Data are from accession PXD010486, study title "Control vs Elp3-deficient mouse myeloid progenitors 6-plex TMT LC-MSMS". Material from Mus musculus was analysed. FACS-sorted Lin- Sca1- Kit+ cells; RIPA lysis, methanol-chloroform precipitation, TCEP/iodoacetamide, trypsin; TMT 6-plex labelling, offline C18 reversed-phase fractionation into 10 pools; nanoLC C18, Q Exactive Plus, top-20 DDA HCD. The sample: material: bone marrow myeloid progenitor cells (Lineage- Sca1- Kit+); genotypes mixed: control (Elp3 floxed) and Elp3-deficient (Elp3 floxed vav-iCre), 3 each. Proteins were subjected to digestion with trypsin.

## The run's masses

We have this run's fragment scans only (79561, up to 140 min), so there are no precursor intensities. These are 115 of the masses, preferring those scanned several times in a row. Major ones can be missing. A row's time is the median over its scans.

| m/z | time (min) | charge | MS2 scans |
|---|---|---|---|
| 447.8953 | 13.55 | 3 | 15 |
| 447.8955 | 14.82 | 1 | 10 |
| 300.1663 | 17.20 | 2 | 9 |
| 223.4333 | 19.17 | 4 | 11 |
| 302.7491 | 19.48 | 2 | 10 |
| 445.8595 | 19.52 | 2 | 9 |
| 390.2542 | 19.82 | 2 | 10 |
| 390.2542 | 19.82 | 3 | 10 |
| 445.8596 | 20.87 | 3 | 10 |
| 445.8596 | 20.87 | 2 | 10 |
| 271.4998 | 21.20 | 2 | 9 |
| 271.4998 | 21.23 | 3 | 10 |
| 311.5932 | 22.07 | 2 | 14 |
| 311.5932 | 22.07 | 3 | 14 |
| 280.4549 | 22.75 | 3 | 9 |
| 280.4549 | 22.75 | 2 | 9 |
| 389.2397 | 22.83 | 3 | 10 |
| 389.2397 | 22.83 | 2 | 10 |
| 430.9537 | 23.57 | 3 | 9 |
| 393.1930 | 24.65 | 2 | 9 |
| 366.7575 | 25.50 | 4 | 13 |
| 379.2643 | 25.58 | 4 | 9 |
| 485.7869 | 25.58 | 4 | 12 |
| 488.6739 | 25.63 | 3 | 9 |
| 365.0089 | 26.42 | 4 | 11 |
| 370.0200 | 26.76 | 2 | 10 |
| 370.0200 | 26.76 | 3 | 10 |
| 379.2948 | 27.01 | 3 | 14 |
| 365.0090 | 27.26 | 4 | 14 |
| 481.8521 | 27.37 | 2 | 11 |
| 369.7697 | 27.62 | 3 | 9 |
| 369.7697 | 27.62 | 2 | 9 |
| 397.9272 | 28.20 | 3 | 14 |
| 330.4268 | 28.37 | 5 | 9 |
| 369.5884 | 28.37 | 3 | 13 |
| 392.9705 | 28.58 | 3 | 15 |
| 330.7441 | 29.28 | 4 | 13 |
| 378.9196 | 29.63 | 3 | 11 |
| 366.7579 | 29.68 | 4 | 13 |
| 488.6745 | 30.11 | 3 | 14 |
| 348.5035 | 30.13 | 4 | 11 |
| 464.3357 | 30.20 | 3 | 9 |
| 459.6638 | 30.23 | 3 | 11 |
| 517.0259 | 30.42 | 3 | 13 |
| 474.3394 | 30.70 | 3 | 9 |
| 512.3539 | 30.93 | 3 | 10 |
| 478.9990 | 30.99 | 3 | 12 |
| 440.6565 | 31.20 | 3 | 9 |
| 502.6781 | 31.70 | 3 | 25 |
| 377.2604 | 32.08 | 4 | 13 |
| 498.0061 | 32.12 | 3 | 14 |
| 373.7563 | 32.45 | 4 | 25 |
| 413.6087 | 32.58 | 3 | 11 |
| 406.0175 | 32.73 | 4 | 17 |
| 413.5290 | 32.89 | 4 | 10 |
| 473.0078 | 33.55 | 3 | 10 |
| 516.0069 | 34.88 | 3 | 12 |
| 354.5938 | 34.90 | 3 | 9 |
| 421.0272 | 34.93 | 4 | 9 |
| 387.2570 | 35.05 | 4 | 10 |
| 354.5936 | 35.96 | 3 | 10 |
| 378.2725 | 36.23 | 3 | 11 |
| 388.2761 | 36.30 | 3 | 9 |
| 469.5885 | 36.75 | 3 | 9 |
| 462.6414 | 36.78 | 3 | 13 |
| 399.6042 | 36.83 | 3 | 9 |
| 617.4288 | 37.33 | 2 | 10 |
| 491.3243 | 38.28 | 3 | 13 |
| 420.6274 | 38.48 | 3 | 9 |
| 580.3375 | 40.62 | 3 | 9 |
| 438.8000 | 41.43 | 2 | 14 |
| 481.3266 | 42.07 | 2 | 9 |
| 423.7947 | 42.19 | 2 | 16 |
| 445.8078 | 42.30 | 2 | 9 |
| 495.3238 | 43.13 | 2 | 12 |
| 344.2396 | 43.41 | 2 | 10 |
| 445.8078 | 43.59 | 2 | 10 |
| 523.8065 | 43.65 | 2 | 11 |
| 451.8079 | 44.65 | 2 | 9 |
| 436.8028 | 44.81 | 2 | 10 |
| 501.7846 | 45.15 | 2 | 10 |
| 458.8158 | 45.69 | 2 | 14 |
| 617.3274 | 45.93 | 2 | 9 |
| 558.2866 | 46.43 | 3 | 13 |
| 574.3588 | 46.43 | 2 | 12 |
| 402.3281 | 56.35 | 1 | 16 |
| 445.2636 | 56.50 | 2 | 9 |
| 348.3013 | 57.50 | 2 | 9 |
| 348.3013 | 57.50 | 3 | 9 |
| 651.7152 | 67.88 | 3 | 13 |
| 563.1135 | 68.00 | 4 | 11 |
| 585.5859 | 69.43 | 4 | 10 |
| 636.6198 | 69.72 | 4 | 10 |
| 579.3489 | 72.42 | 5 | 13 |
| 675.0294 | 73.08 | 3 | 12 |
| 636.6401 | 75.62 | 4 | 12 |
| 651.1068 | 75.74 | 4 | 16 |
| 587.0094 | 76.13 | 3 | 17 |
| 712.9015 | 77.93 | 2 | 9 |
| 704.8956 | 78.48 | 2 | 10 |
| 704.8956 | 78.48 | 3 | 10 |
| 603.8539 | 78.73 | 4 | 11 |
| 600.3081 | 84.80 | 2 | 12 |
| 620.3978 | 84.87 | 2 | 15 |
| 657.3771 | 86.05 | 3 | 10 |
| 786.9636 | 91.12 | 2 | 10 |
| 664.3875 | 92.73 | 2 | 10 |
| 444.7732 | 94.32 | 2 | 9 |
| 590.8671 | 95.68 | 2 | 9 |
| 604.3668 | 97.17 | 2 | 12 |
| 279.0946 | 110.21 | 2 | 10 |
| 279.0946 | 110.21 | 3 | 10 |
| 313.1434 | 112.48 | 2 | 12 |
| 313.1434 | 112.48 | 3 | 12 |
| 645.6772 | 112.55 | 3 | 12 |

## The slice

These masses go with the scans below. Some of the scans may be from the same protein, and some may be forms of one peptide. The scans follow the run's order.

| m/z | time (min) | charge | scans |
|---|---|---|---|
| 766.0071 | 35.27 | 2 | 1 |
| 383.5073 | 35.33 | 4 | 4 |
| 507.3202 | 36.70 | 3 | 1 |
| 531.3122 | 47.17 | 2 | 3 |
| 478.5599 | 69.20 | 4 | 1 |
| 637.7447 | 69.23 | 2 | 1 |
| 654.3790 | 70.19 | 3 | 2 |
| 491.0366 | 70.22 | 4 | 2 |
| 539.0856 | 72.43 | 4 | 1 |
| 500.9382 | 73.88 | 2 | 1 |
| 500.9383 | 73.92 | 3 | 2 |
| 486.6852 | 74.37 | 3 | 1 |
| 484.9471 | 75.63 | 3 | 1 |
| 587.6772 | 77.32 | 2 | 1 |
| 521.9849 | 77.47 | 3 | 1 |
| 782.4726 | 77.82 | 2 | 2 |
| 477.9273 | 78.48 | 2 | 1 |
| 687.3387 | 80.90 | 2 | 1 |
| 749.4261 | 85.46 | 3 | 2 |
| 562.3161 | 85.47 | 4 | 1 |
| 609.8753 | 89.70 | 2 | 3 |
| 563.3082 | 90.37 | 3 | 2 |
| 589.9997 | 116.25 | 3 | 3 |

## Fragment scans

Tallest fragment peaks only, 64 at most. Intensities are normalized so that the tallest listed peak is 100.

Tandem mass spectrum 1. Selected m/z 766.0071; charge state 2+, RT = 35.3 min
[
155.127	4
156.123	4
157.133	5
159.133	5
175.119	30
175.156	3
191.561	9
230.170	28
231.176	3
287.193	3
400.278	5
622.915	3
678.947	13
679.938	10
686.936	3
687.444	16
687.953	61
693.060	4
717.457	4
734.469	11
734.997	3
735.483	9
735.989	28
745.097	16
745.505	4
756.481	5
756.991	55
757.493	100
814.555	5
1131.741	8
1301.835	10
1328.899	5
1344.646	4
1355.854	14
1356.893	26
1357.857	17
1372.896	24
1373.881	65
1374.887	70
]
Proposed peptides:
#1 (tmt)-GLGK(tmt)GGAK(tmt)R	90%
Peak labels: 175.119 [y1+]; 230.170 [whole tag]; 231.176 [whole tag isotope]; 287.193 [b1+]; 400.278 [b2+]; 622.915 [y8++]; 678.947 [b8++]; 717.457 [y5+]; 757.493 [p-NH3++]; 814.555 [b4+]; 1131.741 [y7+]; 1328.899 [a8+]; 1356.893 [b8+]

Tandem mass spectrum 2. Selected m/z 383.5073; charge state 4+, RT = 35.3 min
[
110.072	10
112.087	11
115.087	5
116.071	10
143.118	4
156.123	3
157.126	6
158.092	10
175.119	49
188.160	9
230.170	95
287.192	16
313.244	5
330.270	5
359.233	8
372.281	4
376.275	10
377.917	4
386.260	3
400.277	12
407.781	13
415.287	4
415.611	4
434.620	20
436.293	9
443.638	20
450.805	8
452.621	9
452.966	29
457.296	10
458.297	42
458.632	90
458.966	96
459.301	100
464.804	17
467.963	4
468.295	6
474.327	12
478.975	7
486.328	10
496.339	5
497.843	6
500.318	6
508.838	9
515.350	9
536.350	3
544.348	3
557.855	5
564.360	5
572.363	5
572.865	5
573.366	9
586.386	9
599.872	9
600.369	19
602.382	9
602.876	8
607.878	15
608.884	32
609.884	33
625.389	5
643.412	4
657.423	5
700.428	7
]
Same neutral mass as scan 1, at another charge and at about the same time. Recurring here: scan 1's b1+, b2+ and y1+.
Proposed peptides:
#1 (tmt)-GLGK(tmt)GGAK(tmt)R	99%
Peak labels: 112.087 [immonium R-NH3]; 158.092 [y1-NH3+]; 175.119 [y1+]; 230.170 [whole tag]; 287.192 [b1+]; 359.233 [y5++]; 372.281 [a2+]; 377.917 [y7+++]; 400.277 [b2+]; 407.781 [b4++]; 415.611 [y8+++]; 436.293 [b5++]; 452.966 [b8+++]; 457.296 [b3+]; 464.804 [b6++]; 486.328 [int GAK(tmt)]; 500.318 [b7++]; 515.350 [y2-NH3+]; 557.855 [y7-NH3++]; 586.386 [y3-NH3+]; 643.412 [y4-NH3+]; 700.428 [y5-NH3+]

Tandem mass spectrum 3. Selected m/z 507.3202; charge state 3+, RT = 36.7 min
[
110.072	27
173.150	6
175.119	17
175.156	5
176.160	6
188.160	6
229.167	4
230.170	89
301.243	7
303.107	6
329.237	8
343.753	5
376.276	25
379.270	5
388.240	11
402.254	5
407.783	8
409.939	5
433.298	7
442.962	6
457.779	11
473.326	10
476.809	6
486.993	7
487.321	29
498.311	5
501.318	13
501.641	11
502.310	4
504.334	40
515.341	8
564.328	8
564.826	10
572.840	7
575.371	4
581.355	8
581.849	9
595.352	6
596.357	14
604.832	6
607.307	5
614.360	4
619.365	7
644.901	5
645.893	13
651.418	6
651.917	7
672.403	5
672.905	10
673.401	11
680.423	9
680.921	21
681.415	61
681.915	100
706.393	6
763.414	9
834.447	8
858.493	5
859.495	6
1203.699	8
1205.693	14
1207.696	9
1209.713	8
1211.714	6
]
Proposed peptides:
#1 (tmt)-VK(tmt)AGSDGAK(tmt)	99%
Peak labels: 230.170 [whole tag]; 301.243 [a1+]; 329.237 [b1+]; 343.753 [b2++]; 376.276 [y1+]; 379.270 [b3++]; 407.783 [b4++]; 501.318 [p-H2O+++]; 501.641 [p-NH3+++]; 504.334 [y3+]; 564.328 [b8-NH3++]; 564.826 [b8-NH3++ isotope]; 572.840 [b8++]; 596.357 [y8++]; 619.365 [y4+]; 706.393 [y5+]; 763.414 [y6+]; 834.447 [y7+]

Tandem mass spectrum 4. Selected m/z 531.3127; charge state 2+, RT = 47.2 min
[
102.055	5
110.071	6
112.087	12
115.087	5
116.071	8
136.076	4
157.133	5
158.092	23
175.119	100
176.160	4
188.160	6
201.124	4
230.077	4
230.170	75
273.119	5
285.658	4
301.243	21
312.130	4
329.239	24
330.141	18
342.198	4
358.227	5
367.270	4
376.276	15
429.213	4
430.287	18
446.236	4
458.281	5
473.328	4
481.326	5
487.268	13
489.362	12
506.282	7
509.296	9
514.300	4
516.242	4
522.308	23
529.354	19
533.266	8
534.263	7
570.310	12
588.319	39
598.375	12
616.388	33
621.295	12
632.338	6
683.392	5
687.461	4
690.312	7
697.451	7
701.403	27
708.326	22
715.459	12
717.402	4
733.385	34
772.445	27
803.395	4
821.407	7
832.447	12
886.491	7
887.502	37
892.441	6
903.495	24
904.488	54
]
Proposed peptides:
#1 (tmt)-VTVSVGDR	99%
Peak labels: 112.087 [immonium R-NH3]; 158.092 [y1-NH3+]; 175.119 [y1+]; 201.124 [int TV]; 230.170 [whole tag]; 273.119 [y2-NH3+]; 301.243 [a1+]; 329.239 [b1+]; 330.141 [y3-NH3+]; 429.213 [y4-NH3+]; 430.287 [b2+]; 446.236 [y4+]; 516.242 [y5-NH3+]; 522.308 [p-H2O++]; 529.354 [b3+]; 533.266 [y5+]; 598.375 [b4-H2O+]; 616.388 [b4+]; 632.338 [y6+]; 687.461 [a5+]; 697.451 [b5-H2O+]; 715.459 [b5+]; 733.385 [y7+]; 887.502 [b7+]

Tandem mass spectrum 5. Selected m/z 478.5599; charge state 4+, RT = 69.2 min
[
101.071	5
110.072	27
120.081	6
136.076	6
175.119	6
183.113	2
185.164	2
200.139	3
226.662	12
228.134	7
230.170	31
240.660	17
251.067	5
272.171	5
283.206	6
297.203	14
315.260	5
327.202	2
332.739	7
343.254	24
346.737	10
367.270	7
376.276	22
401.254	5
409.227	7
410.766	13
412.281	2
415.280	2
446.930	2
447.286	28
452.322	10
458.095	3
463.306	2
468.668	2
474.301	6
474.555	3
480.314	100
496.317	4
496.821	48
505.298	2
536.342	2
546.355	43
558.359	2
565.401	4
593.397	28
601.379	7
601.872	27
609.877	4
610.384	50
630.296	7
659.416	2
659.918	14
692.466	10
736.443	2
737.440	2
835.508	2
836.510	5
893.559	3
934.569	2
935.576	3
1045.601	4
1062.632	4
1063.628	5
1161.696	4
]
Proposed peptides:
#1 (tmt)-LHIVQVVC(cam)K(tmt)K(tmt)	99%
Peak labels: 101.071 [immonium Q]; 110.072 [immonium H]; 200.139 [int VQ-CO]; 228.134 [int VQ]; 230.170 [whole tag]; 240.660 [b2++]; 297.203 [b3++]; 315.260 [a1+]; 327.202 [int VQV]; 343.254 [b1+]; 346.737 [b4++]; 367.270 [y2++]; 376.276 [y1+]; 410.766 [b5++]; 447.286 [y3++]; 452.322 [a2+]; 474.301 [p-NH3++++]; 474.555 [p-NH3++++ isotope]; 480.314 [b2+]; 496.821 [y4++]; 546.355 [y5++]; 565.401 [a3+]; 593.397 [b3+]; 601.872 [y6-NH3++]; 610.384 [y6++]; 659.918 [y7++]; 692.466 [b4+]; 893.559 [y3+]

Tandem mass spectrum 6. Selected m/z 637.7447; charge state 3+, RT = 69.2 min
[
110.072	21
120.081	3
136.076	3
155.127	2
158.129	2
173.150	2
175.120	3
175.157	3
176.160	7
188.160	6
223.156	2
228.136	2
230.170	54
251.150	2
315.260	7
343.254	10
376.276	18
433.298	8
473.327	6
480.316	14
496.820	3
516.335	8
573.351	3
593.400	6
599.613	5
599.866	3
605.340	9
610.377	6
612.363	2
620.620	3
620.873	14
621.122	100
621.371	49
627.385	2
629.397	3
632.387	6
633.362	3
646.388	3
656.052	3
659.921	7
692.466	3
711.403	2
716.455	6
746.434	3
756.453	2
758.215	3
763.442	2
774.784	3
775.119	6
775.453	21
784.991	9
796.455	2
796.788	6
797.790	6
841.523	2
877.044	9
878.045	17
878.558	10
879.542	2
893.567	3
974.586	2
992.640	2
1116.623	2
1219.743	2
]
The same neutral mass as scan 5, at another charge and at about the same time. Shared peaks include scan 5's b2+, b3+, b4+, y1+, y3+, y4++, y6++ and y7++.
Proposed peptides:
#1 (tmt)-LHIVQVVC(cam)K(tmt)K(tmt)	99%
Peak labels: 110.072 [immonium H]; 230.170 [whole tag]; 315.260 [a1+]; 343.254 [b1+]; 376.276 [y1+]; 480.316 [b2+]; 496.820 [y4++]; 593.400 [b3+]; 610.377 [y6++]; 659.921 [y7++]; 692.466 [b4+]; 716.455 [y8++]; 784.991 [y9++]; 893.567 [y3+]; 992.640 [y4+]; 1219.743 [y6+]

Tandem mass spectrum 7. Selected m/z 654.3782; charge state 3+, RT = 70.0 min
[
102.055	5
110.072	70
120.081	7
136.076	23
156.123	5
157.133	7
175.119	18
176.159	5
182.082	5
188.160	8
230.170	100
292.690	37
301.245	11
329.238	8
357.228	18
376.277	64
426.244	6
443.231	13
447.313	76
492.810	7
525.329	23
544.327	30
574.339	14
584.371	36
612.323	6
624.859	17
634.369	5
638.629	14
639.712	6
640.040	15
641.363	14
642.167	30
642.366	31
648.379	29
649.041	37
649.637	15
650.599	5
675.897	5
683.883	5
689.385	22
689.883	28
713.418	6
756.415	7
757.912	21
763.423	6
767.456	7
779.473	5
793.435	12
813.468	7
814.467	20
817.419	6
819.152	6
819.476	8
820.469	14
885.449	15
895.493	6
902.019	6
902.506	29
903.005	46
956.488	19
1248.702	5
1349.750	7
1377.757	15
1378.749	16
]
Proposed peptides:
#1 (tmt)-VIRDAVTYTEHAK(tmt)	99%
Peak labels: 102.055 [immonium E]; 110.072 [immonium H]; 136.076 [immonium Y]; 230.170 [whole tag]; 292.690 [y3++]; 301.245 [a1+]; 329.238 [b1+]; 357.228 [b4++]; 376.277 [y1+]; 447.313 [y2+]; 492.810 [b7++]; 574.339 [b8++]; 584.371 [y3+]; 624.859 [b9++]; 648.379 [p-H2O+++]; 689.385 [b10++]; 689.883 [b10++ isotope]; 713.418 [y4+]; 757.912 [b11++]; 767.456 [b5-NH3+]; 793.435 [b12++]; 814.467 [y5+]; 1248.702 [b9+]; 1377.757 [b10+]; 1378.749 [b10+ isotope]

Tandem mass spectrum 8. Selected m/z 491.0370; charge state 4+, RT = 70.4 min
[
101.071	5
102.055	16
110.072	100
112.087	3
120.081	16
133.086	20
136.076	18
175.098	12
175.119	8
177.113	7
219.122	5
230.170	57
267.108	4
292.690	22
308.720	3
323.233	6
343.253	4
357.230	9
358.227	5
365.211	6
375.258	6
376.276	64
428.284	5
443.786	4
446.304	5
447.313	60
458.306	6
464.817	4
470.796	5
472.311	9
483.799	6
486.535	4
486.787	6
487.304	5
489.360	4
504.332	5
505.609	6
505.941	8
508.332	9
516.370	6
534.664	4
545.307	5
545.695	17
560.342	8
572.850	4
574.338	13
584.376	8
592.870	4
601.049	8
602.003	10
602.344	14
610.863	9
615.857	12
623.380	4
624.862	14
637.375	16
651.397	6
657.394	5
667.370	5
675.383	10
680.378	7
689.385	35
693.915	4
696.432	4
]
Same neutral mass as scan 7, at another charge and at about the same time. Recurring here: scan 7's b4++, b8++, b9++, b10++, y1+, y2+, y3+ and y3++.
Proposed peptides:
#1 (tmt)-VIRDAVTYTEHAK(tmt)	95%
Peak labels: 102.055 [immonium E]; 110.072 [immonium H]; 112.087 [immonium R-NH3]; 136.076 [immonium Y]; 230.170 [whole tag]; 267.108 [int EH]; 292.690 [y3++]; 357.230 [b4++]; 376.276 [y1+]; 447.313 [y2+]; 483.799 [b7-H2O++]; 486.535 [p-H2O++++]; 486.787 [p-H2O++++ isotope]; 505.609 [b11+++]; 505.941 [b11+++ isotope]; 574.338 [b8++]; 584.376 [y3+]; 615.857 [b9-H2O++]; 624.862 [b9++]; 680.378 [b10-H2O++]; 689.385 [b10++]; 696.432 [b4-NH3+]

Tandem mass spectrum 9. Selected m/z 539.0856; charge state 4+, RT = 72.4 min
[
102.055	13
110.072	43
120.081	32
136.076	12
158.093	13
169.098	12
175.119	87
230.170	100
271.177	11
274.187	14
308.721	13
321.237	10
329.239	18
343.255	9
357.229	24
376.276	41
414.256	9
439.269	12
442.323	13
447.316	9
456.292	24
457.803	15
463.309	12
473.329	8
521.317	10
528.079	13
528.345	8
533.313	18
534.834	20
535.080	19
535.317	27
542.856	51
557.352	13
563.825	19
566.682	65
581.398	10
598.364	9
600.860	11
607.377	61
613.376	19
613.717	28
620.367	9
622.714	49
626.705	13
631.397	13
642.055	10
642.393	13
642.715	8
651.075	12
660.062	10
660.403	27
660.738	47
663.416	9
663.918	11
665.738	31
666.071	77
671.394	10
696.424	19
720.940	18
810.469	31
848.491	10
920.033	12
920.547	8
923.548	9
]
Proposed peptides:
#1 (tmt)-VLRDNIQ(deam)GITK(tmt)PAIR	99%
Peak labels: 158.093 [y1-NH3+]; 169.098 [int PA]; 175.119 [y1+]; 230.170 [whole tag]; 271.177 [y2-NH3+]; 329.239 [b1+]; 357.229 [b4++]; 439.269 [y4-NH3+]; 442.323 [b2+]; 456.292 [y4+]; 457.803 [y6++]; 534.834 [p-NH3++++]; 535.080 [p-NH3++++ isotope]; 535.317 [b7++]; 542.856 [y8++]; 563.825 [b8++]; 566.682 [b11+++]; 581.398 [b3-NH3+]; 607.377 [y9++]; 620.367 [b9++]; 622.714 [b13+++]; 660.403 [b14+++]; 660.738 [b14+++ isotope]; 663.918 [y10++]; 696.424 [b4-NH3+]; 720.940 [y11++]; 810.469 [b5-NH3+]; 923.548 [b6-NH3+]

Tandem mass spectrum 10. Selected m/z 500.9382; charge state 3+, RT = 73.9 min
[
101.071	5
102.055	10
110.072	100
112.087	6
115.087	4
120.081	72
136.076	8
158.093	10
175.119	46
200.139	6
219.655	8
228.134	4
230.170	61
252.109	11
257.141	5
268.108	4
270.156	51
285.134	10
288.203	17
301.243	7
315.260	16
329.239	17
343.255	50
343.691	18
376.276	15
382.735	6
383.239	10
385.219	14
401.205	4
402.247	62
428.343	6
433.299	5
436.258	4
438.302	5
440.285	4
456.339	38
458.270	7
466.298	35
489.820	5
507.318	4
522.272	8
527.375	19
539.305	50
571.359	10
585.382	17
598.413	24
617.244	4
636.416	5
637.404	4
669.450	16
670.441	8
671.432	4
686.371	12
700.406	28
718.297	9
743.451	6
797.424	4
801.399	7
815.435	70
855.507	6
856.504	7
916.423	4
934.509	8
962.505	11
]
Proposed peptides:
#1 (tmt)-LIEDDFHNLR	99%
Peak labels: 102.055 [immonium E]; 110.072 [immonium H]; 112.087 [immonium R-NH3]; 120.081 [immonium F]; 158.093 [y1-NH3+]; 175.119 [y1+]; 200.139 [int NL-CO]; 228.134 [int NL]; 230.170 [whole tag]; 252.109 [int HN]; 257.141 [int FH-CO]; 270.156 [y4++]; 285.134 [int FH]; 288.203 [y2+]; 315.260 [a1+]; 343.255 [b1+]; 343.691 [y5++]; 385.219 [y3-NH3+]; 401.205 [y6++]; 402.247 [y3+]; 428.343 [a2+]; 456.339 [b2+]; 539.305 [y4+]; 585.382 [b3+]; 686.371 [y5+]; 700.406 [b4+]; 797.424 [b5-H2O+]; 801.399 [y6+]; 815.435 [b5+]; 916.423 [y7+]; 934.509 [a6+]; 962.505 [b6+]

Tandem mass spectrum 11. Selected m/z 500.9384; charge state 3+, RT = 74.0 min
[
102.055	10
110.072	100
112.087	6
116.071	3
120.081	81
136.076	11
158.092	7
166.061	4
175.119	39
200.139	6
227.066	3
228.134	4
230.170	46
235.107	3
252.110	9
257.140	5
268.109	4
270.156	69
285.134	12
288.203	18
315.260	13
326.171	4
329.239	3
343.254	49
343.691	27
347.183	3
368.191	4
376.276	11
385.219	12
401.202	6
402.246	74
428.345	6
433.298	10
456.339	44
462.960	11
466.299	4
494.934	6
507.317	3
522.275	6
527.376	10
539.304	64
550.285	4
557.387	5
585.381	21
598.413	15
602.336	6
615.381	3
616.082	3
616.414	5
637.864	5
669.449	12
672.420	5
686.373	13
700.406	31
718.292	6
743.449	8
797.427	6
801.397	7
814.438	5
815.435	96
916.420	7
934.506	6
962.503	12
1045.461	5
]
The same precursor as scan 10 and at about the same time. The peaks in common include scan 10's y3+, y4+, y4++, y5+, y5++, y6+, y6++ and y7+.
Proposed peptides:
#1 (tmt)-LIEDDFHNLR	99%
Peak labels: 102.055 [immonium E]; 110.072 [immonium H]; 112.087 [immonium R-NH3]; 120.081 [immonium F]; 158.092 [y1-NH3+]; 175.119 [y1+]; 200.139 [int NL-CO]; 228.134 [int NL]; 230.170 [whole tag]; 252.110 [int HN]; 257.140 [int FH-CO]; 270.156 [y4++]; 285.134 [int FH]; 288.203 [y2+]; 315.260 [a1+]; 343.254 [b1+]; 343.691 [y5++]; 385.219 [y3-NH3+]; 401.202 [y6++]; 402.246 [y3+]; 428.345 [a2+]; 456.339 [b2+]; 494.934 [p-H2O+++]; 522.275 [y4-NH3+]; 539.304 [y4+]; 550.285 [b7++]; 557.387 [a3+]; 585.381 [b3+]; 686.373 [y5+]; 700.406 [b4+]; 797.427 [b5-H2O+]; 801.397 [y6+]; 815.435 [b5+]; 916.420 [y7+]; 934.506 [a6+]; 962.503 [b6+]; 1045.461 [y8+]

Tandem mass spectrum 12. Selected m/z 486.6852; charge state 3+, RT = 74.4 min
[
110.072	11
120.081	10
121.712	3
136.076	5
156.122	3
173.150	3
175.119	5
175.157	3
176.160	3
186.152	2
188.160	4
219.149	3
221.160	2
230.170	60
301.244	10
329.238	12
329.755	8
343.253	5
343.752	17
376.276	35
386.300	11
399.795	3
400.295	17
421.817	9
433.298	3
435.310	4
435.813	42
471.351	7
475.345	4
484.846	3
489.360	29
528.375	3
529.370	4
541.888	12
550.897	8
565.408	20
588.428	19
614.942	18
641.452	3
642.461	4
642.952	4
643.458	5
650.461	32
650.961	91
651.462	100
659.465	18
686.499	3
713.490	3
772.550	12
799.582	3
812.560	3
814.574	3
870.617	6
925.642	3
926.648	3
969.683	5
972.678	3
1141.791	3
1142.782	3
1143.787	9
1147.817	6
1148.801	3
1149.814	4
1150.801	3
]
Proposed peptides:
#1 (tmt)-VK(tmt)LAVLK(tmt)	99%
Peak labels: 230.170 [whole tag]; 301.244 [a1+]; 329.238 [b1+]; 343.752 [b2++]; 376.276 [y1+]; 400.295 [b3++]; 435.813 [b4++]; 471.351 [y2-H2O+]; 489.360 [y2+]; 541.888 [b6++]; 565.408 [y6++]; 588.428 [y3+]; 641.452 [y4-H2O+]; 659.465 [y4+]; 686.499 [b2+]; 772.550 [y5+]; 799.582 [b3+]; 870.617 [b4+]; 969.683 [b5+]

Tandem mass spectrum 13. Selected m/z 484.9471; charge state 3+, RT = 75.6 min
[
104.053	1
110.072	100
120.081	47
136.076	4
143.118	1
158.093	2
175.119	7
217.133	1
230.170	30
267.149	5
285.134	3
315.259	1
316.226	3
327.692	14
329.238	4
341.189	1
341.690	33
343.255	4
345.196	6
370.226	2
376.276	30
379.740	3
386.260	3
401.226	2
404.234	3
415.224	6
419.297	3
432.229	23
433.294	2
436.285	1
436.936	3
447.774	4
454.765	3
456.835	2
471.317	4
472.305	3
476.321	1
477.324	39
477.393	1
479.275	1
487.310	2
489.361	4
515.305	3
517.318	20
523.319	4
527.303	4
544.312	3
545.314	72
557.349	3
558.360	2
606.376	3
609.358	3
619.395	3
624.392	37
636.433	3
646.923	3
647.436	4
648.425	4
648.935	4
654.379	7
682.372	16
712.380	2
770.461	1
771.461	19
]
Proposed peptides:
#1 (tmt)-DSLHFFTK(tmt)	99%
Peak labels: 110.072 [immonium H]; 120.081 [immonium F]; 230.170 [whole tag]; 285.134 [int HF]; 341.690 [b4++]; 345.196 [b1+]; 376.276 [y1+]; 404.234 [a2+]; 415.224 [b5++]; 432.229 [b2+]; 454.765 [y5++]; 477.324 [y2+]; 479.275 [p-NH3+++]; 517.318 [a3+]; 527.303 [b3-H2O+]; 545.314 [b3+]; 606.376 [y3-H2O+]; 624.392 [y3+]; 654.379 [a4+]; 682.372 [b4+]; 771.461 [y4+]

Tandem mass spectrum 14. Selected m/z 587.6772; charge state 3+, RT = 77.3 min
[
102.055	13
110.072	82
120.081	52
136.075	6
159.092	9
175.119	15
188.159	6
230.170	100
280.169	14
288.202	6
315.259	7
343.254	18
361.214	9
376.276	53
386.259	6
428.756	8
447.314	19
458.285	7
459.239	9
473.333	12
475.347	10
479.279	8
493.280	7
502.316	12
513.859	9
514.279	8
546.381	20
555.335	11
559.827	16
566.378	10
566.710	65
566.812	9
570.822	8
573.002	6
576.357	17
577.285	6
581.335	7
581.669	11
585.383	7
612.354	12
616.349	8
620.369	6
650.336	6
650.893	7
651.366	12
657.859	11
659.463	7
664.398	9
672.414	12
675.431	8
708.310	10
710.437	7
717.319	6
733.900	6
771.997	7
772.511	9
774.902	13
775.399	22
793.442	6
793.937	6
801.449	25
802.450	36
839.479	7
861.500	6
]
Proposed peptides:
#1 (tmt)-LDRLEETVQ(deam)AK(tmt)	99%
Peak labels: 102.055 [immonium E]; 230.170 [whole tag]; 280.169 [y3-NH3++]; 315.259 [a1+]; 343.254 [b1+]; 376.276 [y1+]; 428.756 [b5++]; 447.314 [y2+]; 458.285 [b2+]; 493.280 [b6++]; 576.357 [y3+]; 581.669 [p-H2O+++]; 657.859 [b9++]; 675.431 [y4+]; 710.437 [b4-NH3+]; 839.479 [b5-NH3+]

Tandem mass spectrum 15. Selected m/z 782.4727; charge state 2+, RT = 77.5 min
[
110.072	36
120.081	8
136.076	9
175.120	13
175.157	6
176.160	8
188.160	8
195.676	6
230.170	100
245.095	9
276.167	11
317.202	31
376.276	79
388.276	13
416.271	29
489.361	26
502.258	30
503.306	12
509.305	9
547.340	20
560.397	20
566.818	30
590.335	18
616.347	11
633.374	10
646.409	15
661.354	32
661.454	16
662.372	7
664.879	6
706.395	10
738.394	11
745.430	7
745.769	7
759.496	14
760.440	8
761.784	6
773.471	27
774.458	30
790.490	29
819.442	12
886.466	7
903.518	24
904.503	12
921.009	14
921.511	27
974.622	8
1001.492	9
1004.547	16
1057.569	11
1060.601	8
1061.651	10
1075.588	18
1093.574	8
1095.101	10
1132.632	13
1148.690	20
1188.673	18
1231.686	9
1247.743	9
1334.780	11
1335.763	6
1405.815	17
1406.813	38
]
Proposed peptides:
#1 (tmt)-SVSSAIETAIK(tmt)	99%
Peak labels: 230.170 [whole tag]; 317.202 [b1+]; 376.276 [y1+]; 388.276 [a2+]; 416.271 [b2+]; 489.361 [y2+]; 503.306 [b3+]; 560.397 [y3+]; 590.335 [b4+]; 661.454 [y4+]; 773.471 [p-H2O++]; 774.458 [b6+]; 790.490 [y5+]; 974.622 [y7+]; 1004.547 [b8+]; 1057.569 [b9-H2O+]; 1061.651 [y8+]; 1075.588 [b9+]; 1148.690 [y9+]; 1188.673 [b10+]; 1247.743 [y10+]

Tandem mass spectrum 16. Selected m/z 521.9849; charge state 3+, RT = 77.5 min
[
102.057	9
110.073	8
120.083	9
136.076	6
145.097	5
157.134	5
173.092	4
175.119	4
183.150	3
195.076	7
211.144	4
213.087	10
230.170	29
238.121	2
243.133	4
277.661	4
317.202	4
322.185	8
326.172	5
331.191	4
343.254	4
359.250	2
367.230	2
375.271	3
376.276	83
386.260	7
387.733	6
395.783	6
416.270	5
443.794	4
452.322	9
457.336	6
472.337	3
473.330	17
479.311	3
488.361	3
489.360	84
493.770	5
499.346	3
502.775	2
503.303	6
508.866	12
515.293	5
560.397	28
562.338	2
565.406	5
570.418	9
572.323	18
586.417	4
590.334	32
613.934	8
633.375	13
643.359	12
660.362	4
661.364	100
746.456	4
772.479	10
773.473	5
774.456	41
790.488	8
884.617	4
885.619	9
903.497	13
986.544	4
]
Same neutral mass as scan 15, at another charge and at about the same time. Shared peaks include that scan's b2+, b3+, b4+, b6+, y1+, y2+, y3+ and y5+.
Proposed peptides:
#1 (tmt)-SVSSAIETAIK(tmt)	99%
Peak labels: 145.097 [int TA-CO]; 173.092 [int TA]; 230.170 [whole tag]; 243.133 [int IE]; 317.202 [b1+]; 359.250 [y1-NH3+]; 376.276 [y1+]; 416.270 [b2+]; 472.337 [y2-NH3+]; 489.360 [y2+]; 503.303 [b3+]; 560.397 [y3+]; 562.338 [a4+]; 572.323 [b4-H2O+]; 590.334 [b4+]; 643.359 [b5-H2O+]; 746.456 [a6+]; 772.479 [y5-H2O+]; 774.456 [b6+]; 790.488 [y5+]; 903.497 [b7+]; 986.544 [b8-H2O+]

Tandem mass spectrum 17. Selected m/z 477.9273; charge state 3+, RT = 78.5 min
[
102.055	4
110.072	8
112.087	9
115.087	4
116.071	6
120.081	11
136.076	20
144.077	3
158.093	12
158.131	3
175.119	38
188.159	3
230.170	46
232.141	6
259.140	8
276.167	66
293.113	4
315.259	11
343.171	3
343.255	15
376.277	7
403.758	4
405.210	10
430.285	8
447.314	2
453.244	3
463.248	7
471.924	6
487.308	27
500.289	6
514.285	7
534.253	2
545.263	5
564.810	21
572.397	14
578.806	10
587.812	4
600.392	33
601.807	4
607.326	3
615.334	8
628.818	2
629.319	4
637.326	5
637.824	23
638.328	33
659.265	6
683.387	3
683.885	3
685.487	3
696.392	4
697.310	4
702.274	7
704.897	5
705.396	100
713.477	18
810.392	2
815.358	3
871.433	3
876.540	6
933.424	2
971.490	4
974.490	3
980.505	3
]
Proposed peptides:
#1 (tmt)-ISGLIYEETR with a sodium ion in place of a proton (+21.982 Da) (unlocalised)	90%
Peak labels: 102.055 [immonium E]; 112.087 [immonium R-NH3]; 136.076 [immonium Y]; 158.093 [y1-NH3+]; 175.119 [y1+]; 230.170 [whole tag]; 259.140 [y2-NH3+]; 276.167 [y2+]; 315.259 [a1+]; 343.255 [b1+]; 405.210 [y3+]; 430.285 [b2+]; 471.924 [p-H2O+++]; 487.308 [b3+]; 545.263 [y9++]; 572.397 [a4+]; 600.392 [b4+]; 685.487 [a5+]; 702.274 [y5-NH3+]; 713.477 [b5+]; 815.358 [y6-NH3+]; 876.540 [b6+]

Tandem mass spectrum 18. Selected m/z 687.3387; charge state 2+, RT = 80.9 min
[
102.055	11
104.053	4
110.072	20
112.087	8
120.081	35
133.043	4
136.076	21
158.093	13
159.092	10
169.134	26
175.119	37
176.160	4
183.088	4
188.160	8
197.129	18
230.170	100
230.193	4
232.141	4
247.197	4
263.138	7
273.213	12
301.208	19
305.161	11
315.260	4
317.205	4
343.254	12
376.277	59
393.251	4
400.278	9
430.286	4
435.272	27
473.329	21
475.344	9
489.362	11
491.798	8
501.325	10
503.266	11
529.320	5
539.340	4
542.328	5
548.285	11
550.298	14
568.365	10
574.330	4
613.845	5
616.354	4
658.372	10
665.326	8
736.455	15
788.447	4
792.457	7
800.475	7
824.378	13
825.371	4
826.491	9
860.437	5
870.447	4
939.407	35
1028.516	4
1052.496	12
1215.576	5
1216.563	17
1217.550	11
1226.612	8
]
Proposed peptides:
#1 (tmt)-AFTC(cam)DDLFR	99%
Peak labels: 112.087 [immonium R-NH3]; 120.081 [immonium F]; 133.043 [immonium C(cam)]; 158.093 [y1-NH3+]; 175.119 [y1+]; 230.170 [whole tag]; 273.213 [a1+]; 301.208 [b1+]; 305.161 [y2-NH3+]; 435.272 [y3+]; 550.298 [y4+]; 665.326 [y5+]; 824.378 [b5+]; 939.407 [b6+]; 1052.496 [b7+]

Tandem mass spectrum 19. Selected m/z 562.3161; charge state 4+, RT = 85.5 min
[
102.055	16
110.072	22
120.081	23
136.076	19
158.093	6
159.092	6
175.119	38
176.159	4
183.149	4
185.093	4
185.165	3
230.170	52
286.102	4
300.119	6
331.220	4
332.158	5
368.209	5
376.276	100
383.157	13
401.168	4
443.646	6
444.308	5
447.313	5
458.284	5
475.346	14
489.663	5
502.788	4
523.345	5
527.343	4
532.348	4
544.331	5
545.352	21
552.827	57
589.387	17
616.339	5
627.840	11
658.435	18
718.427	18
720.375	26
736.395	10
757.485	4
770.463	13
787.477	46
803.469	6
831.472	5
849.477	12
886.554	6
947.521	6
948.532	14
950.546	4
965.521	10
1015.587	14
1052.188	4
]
Proposed peptides:
#1 (tmt)-TITLEVEPSDTIENVK(tmt)	90%
Peak labels: 102.055 [immonium E]; 230.170 [whole tag]; 300.119 [int PSD]; 331.220 [b1+]; 376.276 [y1+]; 401.168 [int PSDT]; 444.308 [b2+]; 475.346 [y2+]; 527.343 [b3-H2O+]; 545.352 [b3+]; 589.387 [y3+]; 616.339 [y9++]; 658.435 [b4+]; 718.427 [y4+]; 787.477 [b5+]; 886.554 [b6+]; 1015.587 [b7+]

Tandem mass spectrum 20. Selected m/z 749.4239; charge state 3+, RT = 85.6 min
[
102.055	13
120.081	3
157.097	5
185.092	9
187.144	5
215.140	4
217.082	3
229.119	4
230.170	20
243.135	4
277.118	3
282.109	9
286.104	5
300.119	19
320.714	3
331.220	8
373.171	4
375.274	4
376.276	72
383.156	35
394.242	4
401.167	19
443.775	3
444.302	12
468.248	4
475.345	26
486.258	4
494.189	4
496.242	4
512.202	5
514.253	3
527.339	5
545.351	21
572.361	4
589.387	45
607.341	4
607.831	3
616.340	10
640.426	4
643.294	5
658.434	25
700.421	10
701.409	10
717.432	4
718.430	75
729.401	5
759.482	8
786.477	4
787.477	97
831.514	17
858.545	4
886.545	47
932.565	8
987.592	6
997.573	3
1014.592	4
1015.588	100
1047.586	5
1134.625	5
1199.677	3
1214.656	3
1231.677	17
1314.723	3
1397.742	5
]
The same neutral mass as scan 19, at another charge and at about the same time. Shared peaks include that scan's b5+, b6+, b7+, y1+, y2+, y3+, y4+ and y9++.
Proposed peptides:
#1 (tmt)-TITLEVEPSDTIENVK(tmt)	99%
Peak labels: 102.055 [immonium E]; 157.097 [int PS-CO]; 185.092 [int PS]; 187.144 [int IT-CO]; 215.140 [int IT]; 217.082 [int DT]; 229.119 [int EV]; 230.170 [whole tag]; 243.135 [int LE]; 282.109 [int PSD-H2O]; 300.119 [int PSD]; 331.220 [b1+]; 376.276 [y1+]; 401.167 [int PSDT]; 444.302 [b2+]; 475.345 [y2+]; 514.253 [int PSDTI]; 527.339 [b3-H2O+]; 545.351 [b3+]; 572.361 [y3-NH3+]; 589.387 [y3+]; 607.341 [y9-H2O++]; 607.831 [y9-NH3++]; 616.340 [y9++]; 640.426 [b4-H2O+]; 643.294 [int PSDTIE]; 658.434 [b4+]; 700.421 [y4-H2O+]; 701.409 [y4-NH3+]; 718.430 [y4+]; 759.482 [a5+]; 787.477 [b5+]; 831.514 [y5+]; 858.545 [a6+]; 886.545 [b6+]; 932.565 [y6+]; 987.592 [a7+]; 997.573 [b7-H2O+]; 1015.588 [b7+]; 1047.586 [y7+]; 1134.625 [y8+]; 1199.677 [b9+]; 1214.656 [y9-NH3+]; 1231.677 [y9+]; 1397.742 [b11-H2O+]

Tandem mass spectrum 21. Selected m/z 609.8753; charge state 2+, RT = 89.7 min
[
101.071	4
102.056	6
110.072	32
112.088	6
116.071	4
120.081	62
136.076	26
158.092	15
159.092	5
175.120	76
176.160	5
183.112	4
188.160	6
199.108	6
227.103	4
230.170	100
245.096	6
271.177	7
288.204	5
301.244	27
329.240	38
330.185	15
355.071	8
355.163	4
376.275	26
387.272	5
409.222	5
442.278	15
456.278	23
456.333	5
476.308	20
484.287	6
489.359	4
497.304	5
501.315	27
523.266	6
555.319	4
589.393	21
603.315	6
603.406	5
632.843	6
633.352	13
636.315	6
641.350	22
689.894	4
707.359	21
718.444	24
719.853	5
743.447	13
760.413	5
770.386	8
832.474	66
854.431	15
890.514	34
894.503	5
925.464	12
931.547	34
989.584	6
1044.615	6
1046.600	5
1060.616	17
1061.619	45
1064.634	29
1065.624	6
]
Proposed peptides:
#1 (tmt)-VFLENVIR	99%
Peak labels: 102.056 [immonium E]; 112.088 [immonium R-NH3]; 120.081 [immonium F]; 158.092 [y1-NH3+]; 175.120 [y1+]; 230.170 [whole tag]; 271.177 [y2-NH3+]; 288.204 [y2+]; 301.244 [a1+]; 329.240 [b1+]; 387.272 [y3+]; 476.308 [b2+]; 484.287 [y4-NH3+]; 501.315 [y4+]; 589.393 [b3+]; 743.447 [y6+]; 832.474 [b5+]; 890.514 [y7+]; 931.547 [b6+]

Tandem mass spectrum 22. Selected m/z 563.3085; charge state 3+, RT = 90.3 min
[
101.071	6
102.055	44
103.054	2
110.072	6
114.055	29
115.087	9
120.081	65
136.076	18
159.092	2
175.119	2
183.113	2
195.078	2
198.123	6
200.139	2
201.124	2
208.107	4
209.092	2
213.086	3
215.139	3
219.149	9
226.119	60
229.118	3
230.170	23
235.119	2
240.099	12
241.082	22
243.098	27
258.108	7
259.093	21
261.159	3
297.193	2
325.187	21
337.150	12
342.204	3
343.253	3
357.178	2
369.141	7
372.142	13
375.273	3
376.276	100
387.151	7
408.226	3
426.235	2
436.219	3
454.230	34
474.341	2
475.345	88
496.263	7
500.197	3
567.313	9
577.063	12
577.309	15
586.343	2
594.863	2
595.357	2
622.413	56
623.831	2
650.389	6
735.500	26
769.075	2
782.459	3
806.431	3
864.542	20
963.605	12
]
Proposed peptides:
#1 (ac)-AEEQPQVELFVK(tmt)	99%
Peak labels: 101.071 [immonium Q]; 102.055 [immonium E]; 114.055 [b1+]; 120.081 [immonium F]; 198.123 [int QP-CO]; 201.124 [int VE-CO]; 226.119 [int QP]; 229.118 [int VE]; 230.170 [whole tag]; 240.099 [int EQ-H2O]; 241.082 [int EE-H2O]; 243.098 [b2+]; 258.108 [int EQ]; 259.093 [int EE]; 261.159 [int LF]; 325.187 [int PQV]; 342.204 [int VEL]; 357.178 [int QVE]; 369.141 [int EEQ-H2O]; 372.142 [b3+]; 376.276 [y1+]; 387.151 [int EEQ]; 454.230 [int PQVE]; 475.345 [y2+]; 500.197 [b4+]; 567.313 [int PQVEL]; 586.343 [y8-NH3++]; 594.863 [y8++]; 622.413 [y3+]; 650.389 [y9-NH3++]; 735.500 [y4+]; 864.542 [y5+]; 963.605 [y6+]

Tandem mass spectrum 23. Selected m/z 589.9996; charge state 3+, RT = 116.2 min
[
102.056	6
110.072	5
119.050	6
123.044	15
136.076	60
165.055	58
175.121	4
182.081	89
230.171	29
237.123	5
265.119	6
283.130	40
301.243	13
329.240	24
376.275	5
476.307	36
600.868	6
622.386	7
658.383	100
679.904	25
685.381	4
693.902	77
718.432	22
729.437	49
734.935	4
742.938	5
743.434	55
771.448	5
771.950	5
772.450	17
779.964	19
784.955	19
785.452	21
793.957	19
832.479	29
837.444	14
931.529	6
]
Relative to scan 21, the neutral mass is about 549.24 Da heavier. The peaks in common include that scan's b1+, b2+ and b5+. Shifted by that mass: scan 21's y2+ to 837.444 (y7+ here).
Proposed peptides:
#1 (tmt)-VFLENVIRDAVTY	99%
Peak labels: 102.056 [immonium E]; 136.076 [immonium Y]; 182.081 [y1+]; 230.171 [whole tag]; 265.119 [y2-H2O+]; 283.130 [y2+]; 301.243 [a1+]; 329.240 [b1+]; 476.307 [b2+]; 600.868 [b8++]; 658.383 [b9++]; 685.381 [b10-NH3++]; 693.902 [b10++]; 718.432 [b4+]; 743.434 [b11++]; 784.955 [b12-H2O++]; 785.452 [b12-NH3++]; 793.957 [b12++]; 832.479 [b5+]; 837.444 [y7+]

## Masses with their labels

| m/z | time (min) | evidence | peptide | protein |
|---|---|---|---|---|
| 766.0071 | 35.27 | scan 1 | (tmt)-GLGK(tmt)GGAK(tmt)R | H4c1 |
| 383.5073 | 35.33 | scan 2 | (tmt)-GLGK(tmt)GGAK(tmt)R | H4c1 |
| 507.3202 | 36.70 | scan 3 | (tmt)-VK(tmt)AGSDGAK(tmt) | Clic1 |
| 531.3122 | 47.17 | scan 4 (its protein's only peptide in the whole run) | (tmt)-VTVSVGDR | Nup210 (rests on one peptide) |
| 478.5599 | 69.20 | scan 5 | (tmt)-LHIVQVVC(cam)K(tmt)K(tmt) | Clic1 |
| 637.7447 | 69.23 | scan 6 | (tmt)-LHIVQVVC(cam)K(tmt)K(tmt) | Clic1 |
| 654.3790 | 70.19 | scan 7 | (tmt)-VIRDAVTYTEHAK(tmt) | H4c1 |
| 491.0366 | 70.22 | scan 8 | (tmt)-VIRDAVTYTEHAK(tmt) | H4c1 |
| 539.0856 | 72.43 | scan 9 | (tmt)-VLRDNIQ(deam)GITK(tmt)PAIR | H4c1 |
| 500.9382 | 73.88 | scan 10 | (tmt)-LIEDDFHNLR | Muc13 |
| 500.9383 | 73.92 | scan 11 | (tmt)-LIEDDFHNLR | Muc13 |
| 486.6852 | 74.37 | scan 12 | (tmt)-VK(tmt)LAVLK(tmt) | Rps27a |
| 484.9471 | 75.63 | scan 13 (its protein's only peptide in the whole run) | (tmt)-DSLHFFTK(tmt) | Gnl3 (rests on one peptide) |
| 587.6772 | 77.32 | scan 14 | (tmt)-LDRLEETVQ(deam)AK(tmt) | Coro1a |
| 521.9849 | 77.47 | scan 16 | (tmt)-SVSSAIETAIK(tmt) | Muc13 |
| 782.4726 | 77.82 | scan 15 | (tmt)-SVSSAIETAIK(tmt) | Muc13 |
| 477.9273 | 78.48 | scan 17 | (tmt)-ISGLIYEETR with a sodium ion in place of a proton (+21.982 Da); the site is not settled | H4c1 |
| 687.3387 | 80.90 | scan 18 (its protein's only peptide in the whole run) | (tmt)-AFTC(cam)DDLFR | Naa20 (rests on one peptide) |
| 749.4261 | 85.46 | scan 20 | (tmt)-TITLEVEPSDTIENVK(tmt) | Rps27a (or a close relative) |
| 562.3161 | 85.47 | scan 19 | (tmt)-TITLEVEPSDTIENVK(tmt) | Rps27a (or a close relative) |
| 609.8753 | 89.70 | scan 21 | (tmt)-VFLENVIR | H4c1 |
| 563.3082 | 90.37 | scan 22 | (ac)-AEEQPQVELFVK(tmt) | Clic1 |
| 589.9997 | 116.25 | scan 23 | (tmt)-VFLENVIRDAVTY | H4c1 |

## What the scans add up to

- Scans 1, 2, 7, 8, 9, 17, 21 and 23: 6 peptides of Histone H4 (H4c1, P62806). These scans cover residues 10-18, 22-36, 47-56 and 61-78 of its 103 residues.
- Scans 3, 5, 6 and 22: 3 peptides of Chloride intracellular channel protein 1 (Clic1, Q9Z1Q5). These scans cover residues 2-20 and 184-193 of its 241 residues.
- Scans 10, 11, 15 and 16: 2 peptides of Mucin-13 (Muc13, P19467). These scans cover residues 365-375 and 522-531 of its 573 residues.
- Scans 12, 19 and 20: 2 peptides of Ubiquitin-ribosomal protein eS31 fusion protein (Rps27a, P62983). These scans cover residues 12-27 and 98-104 of its 156 residues. 1 of the peptides could also come from a close relative.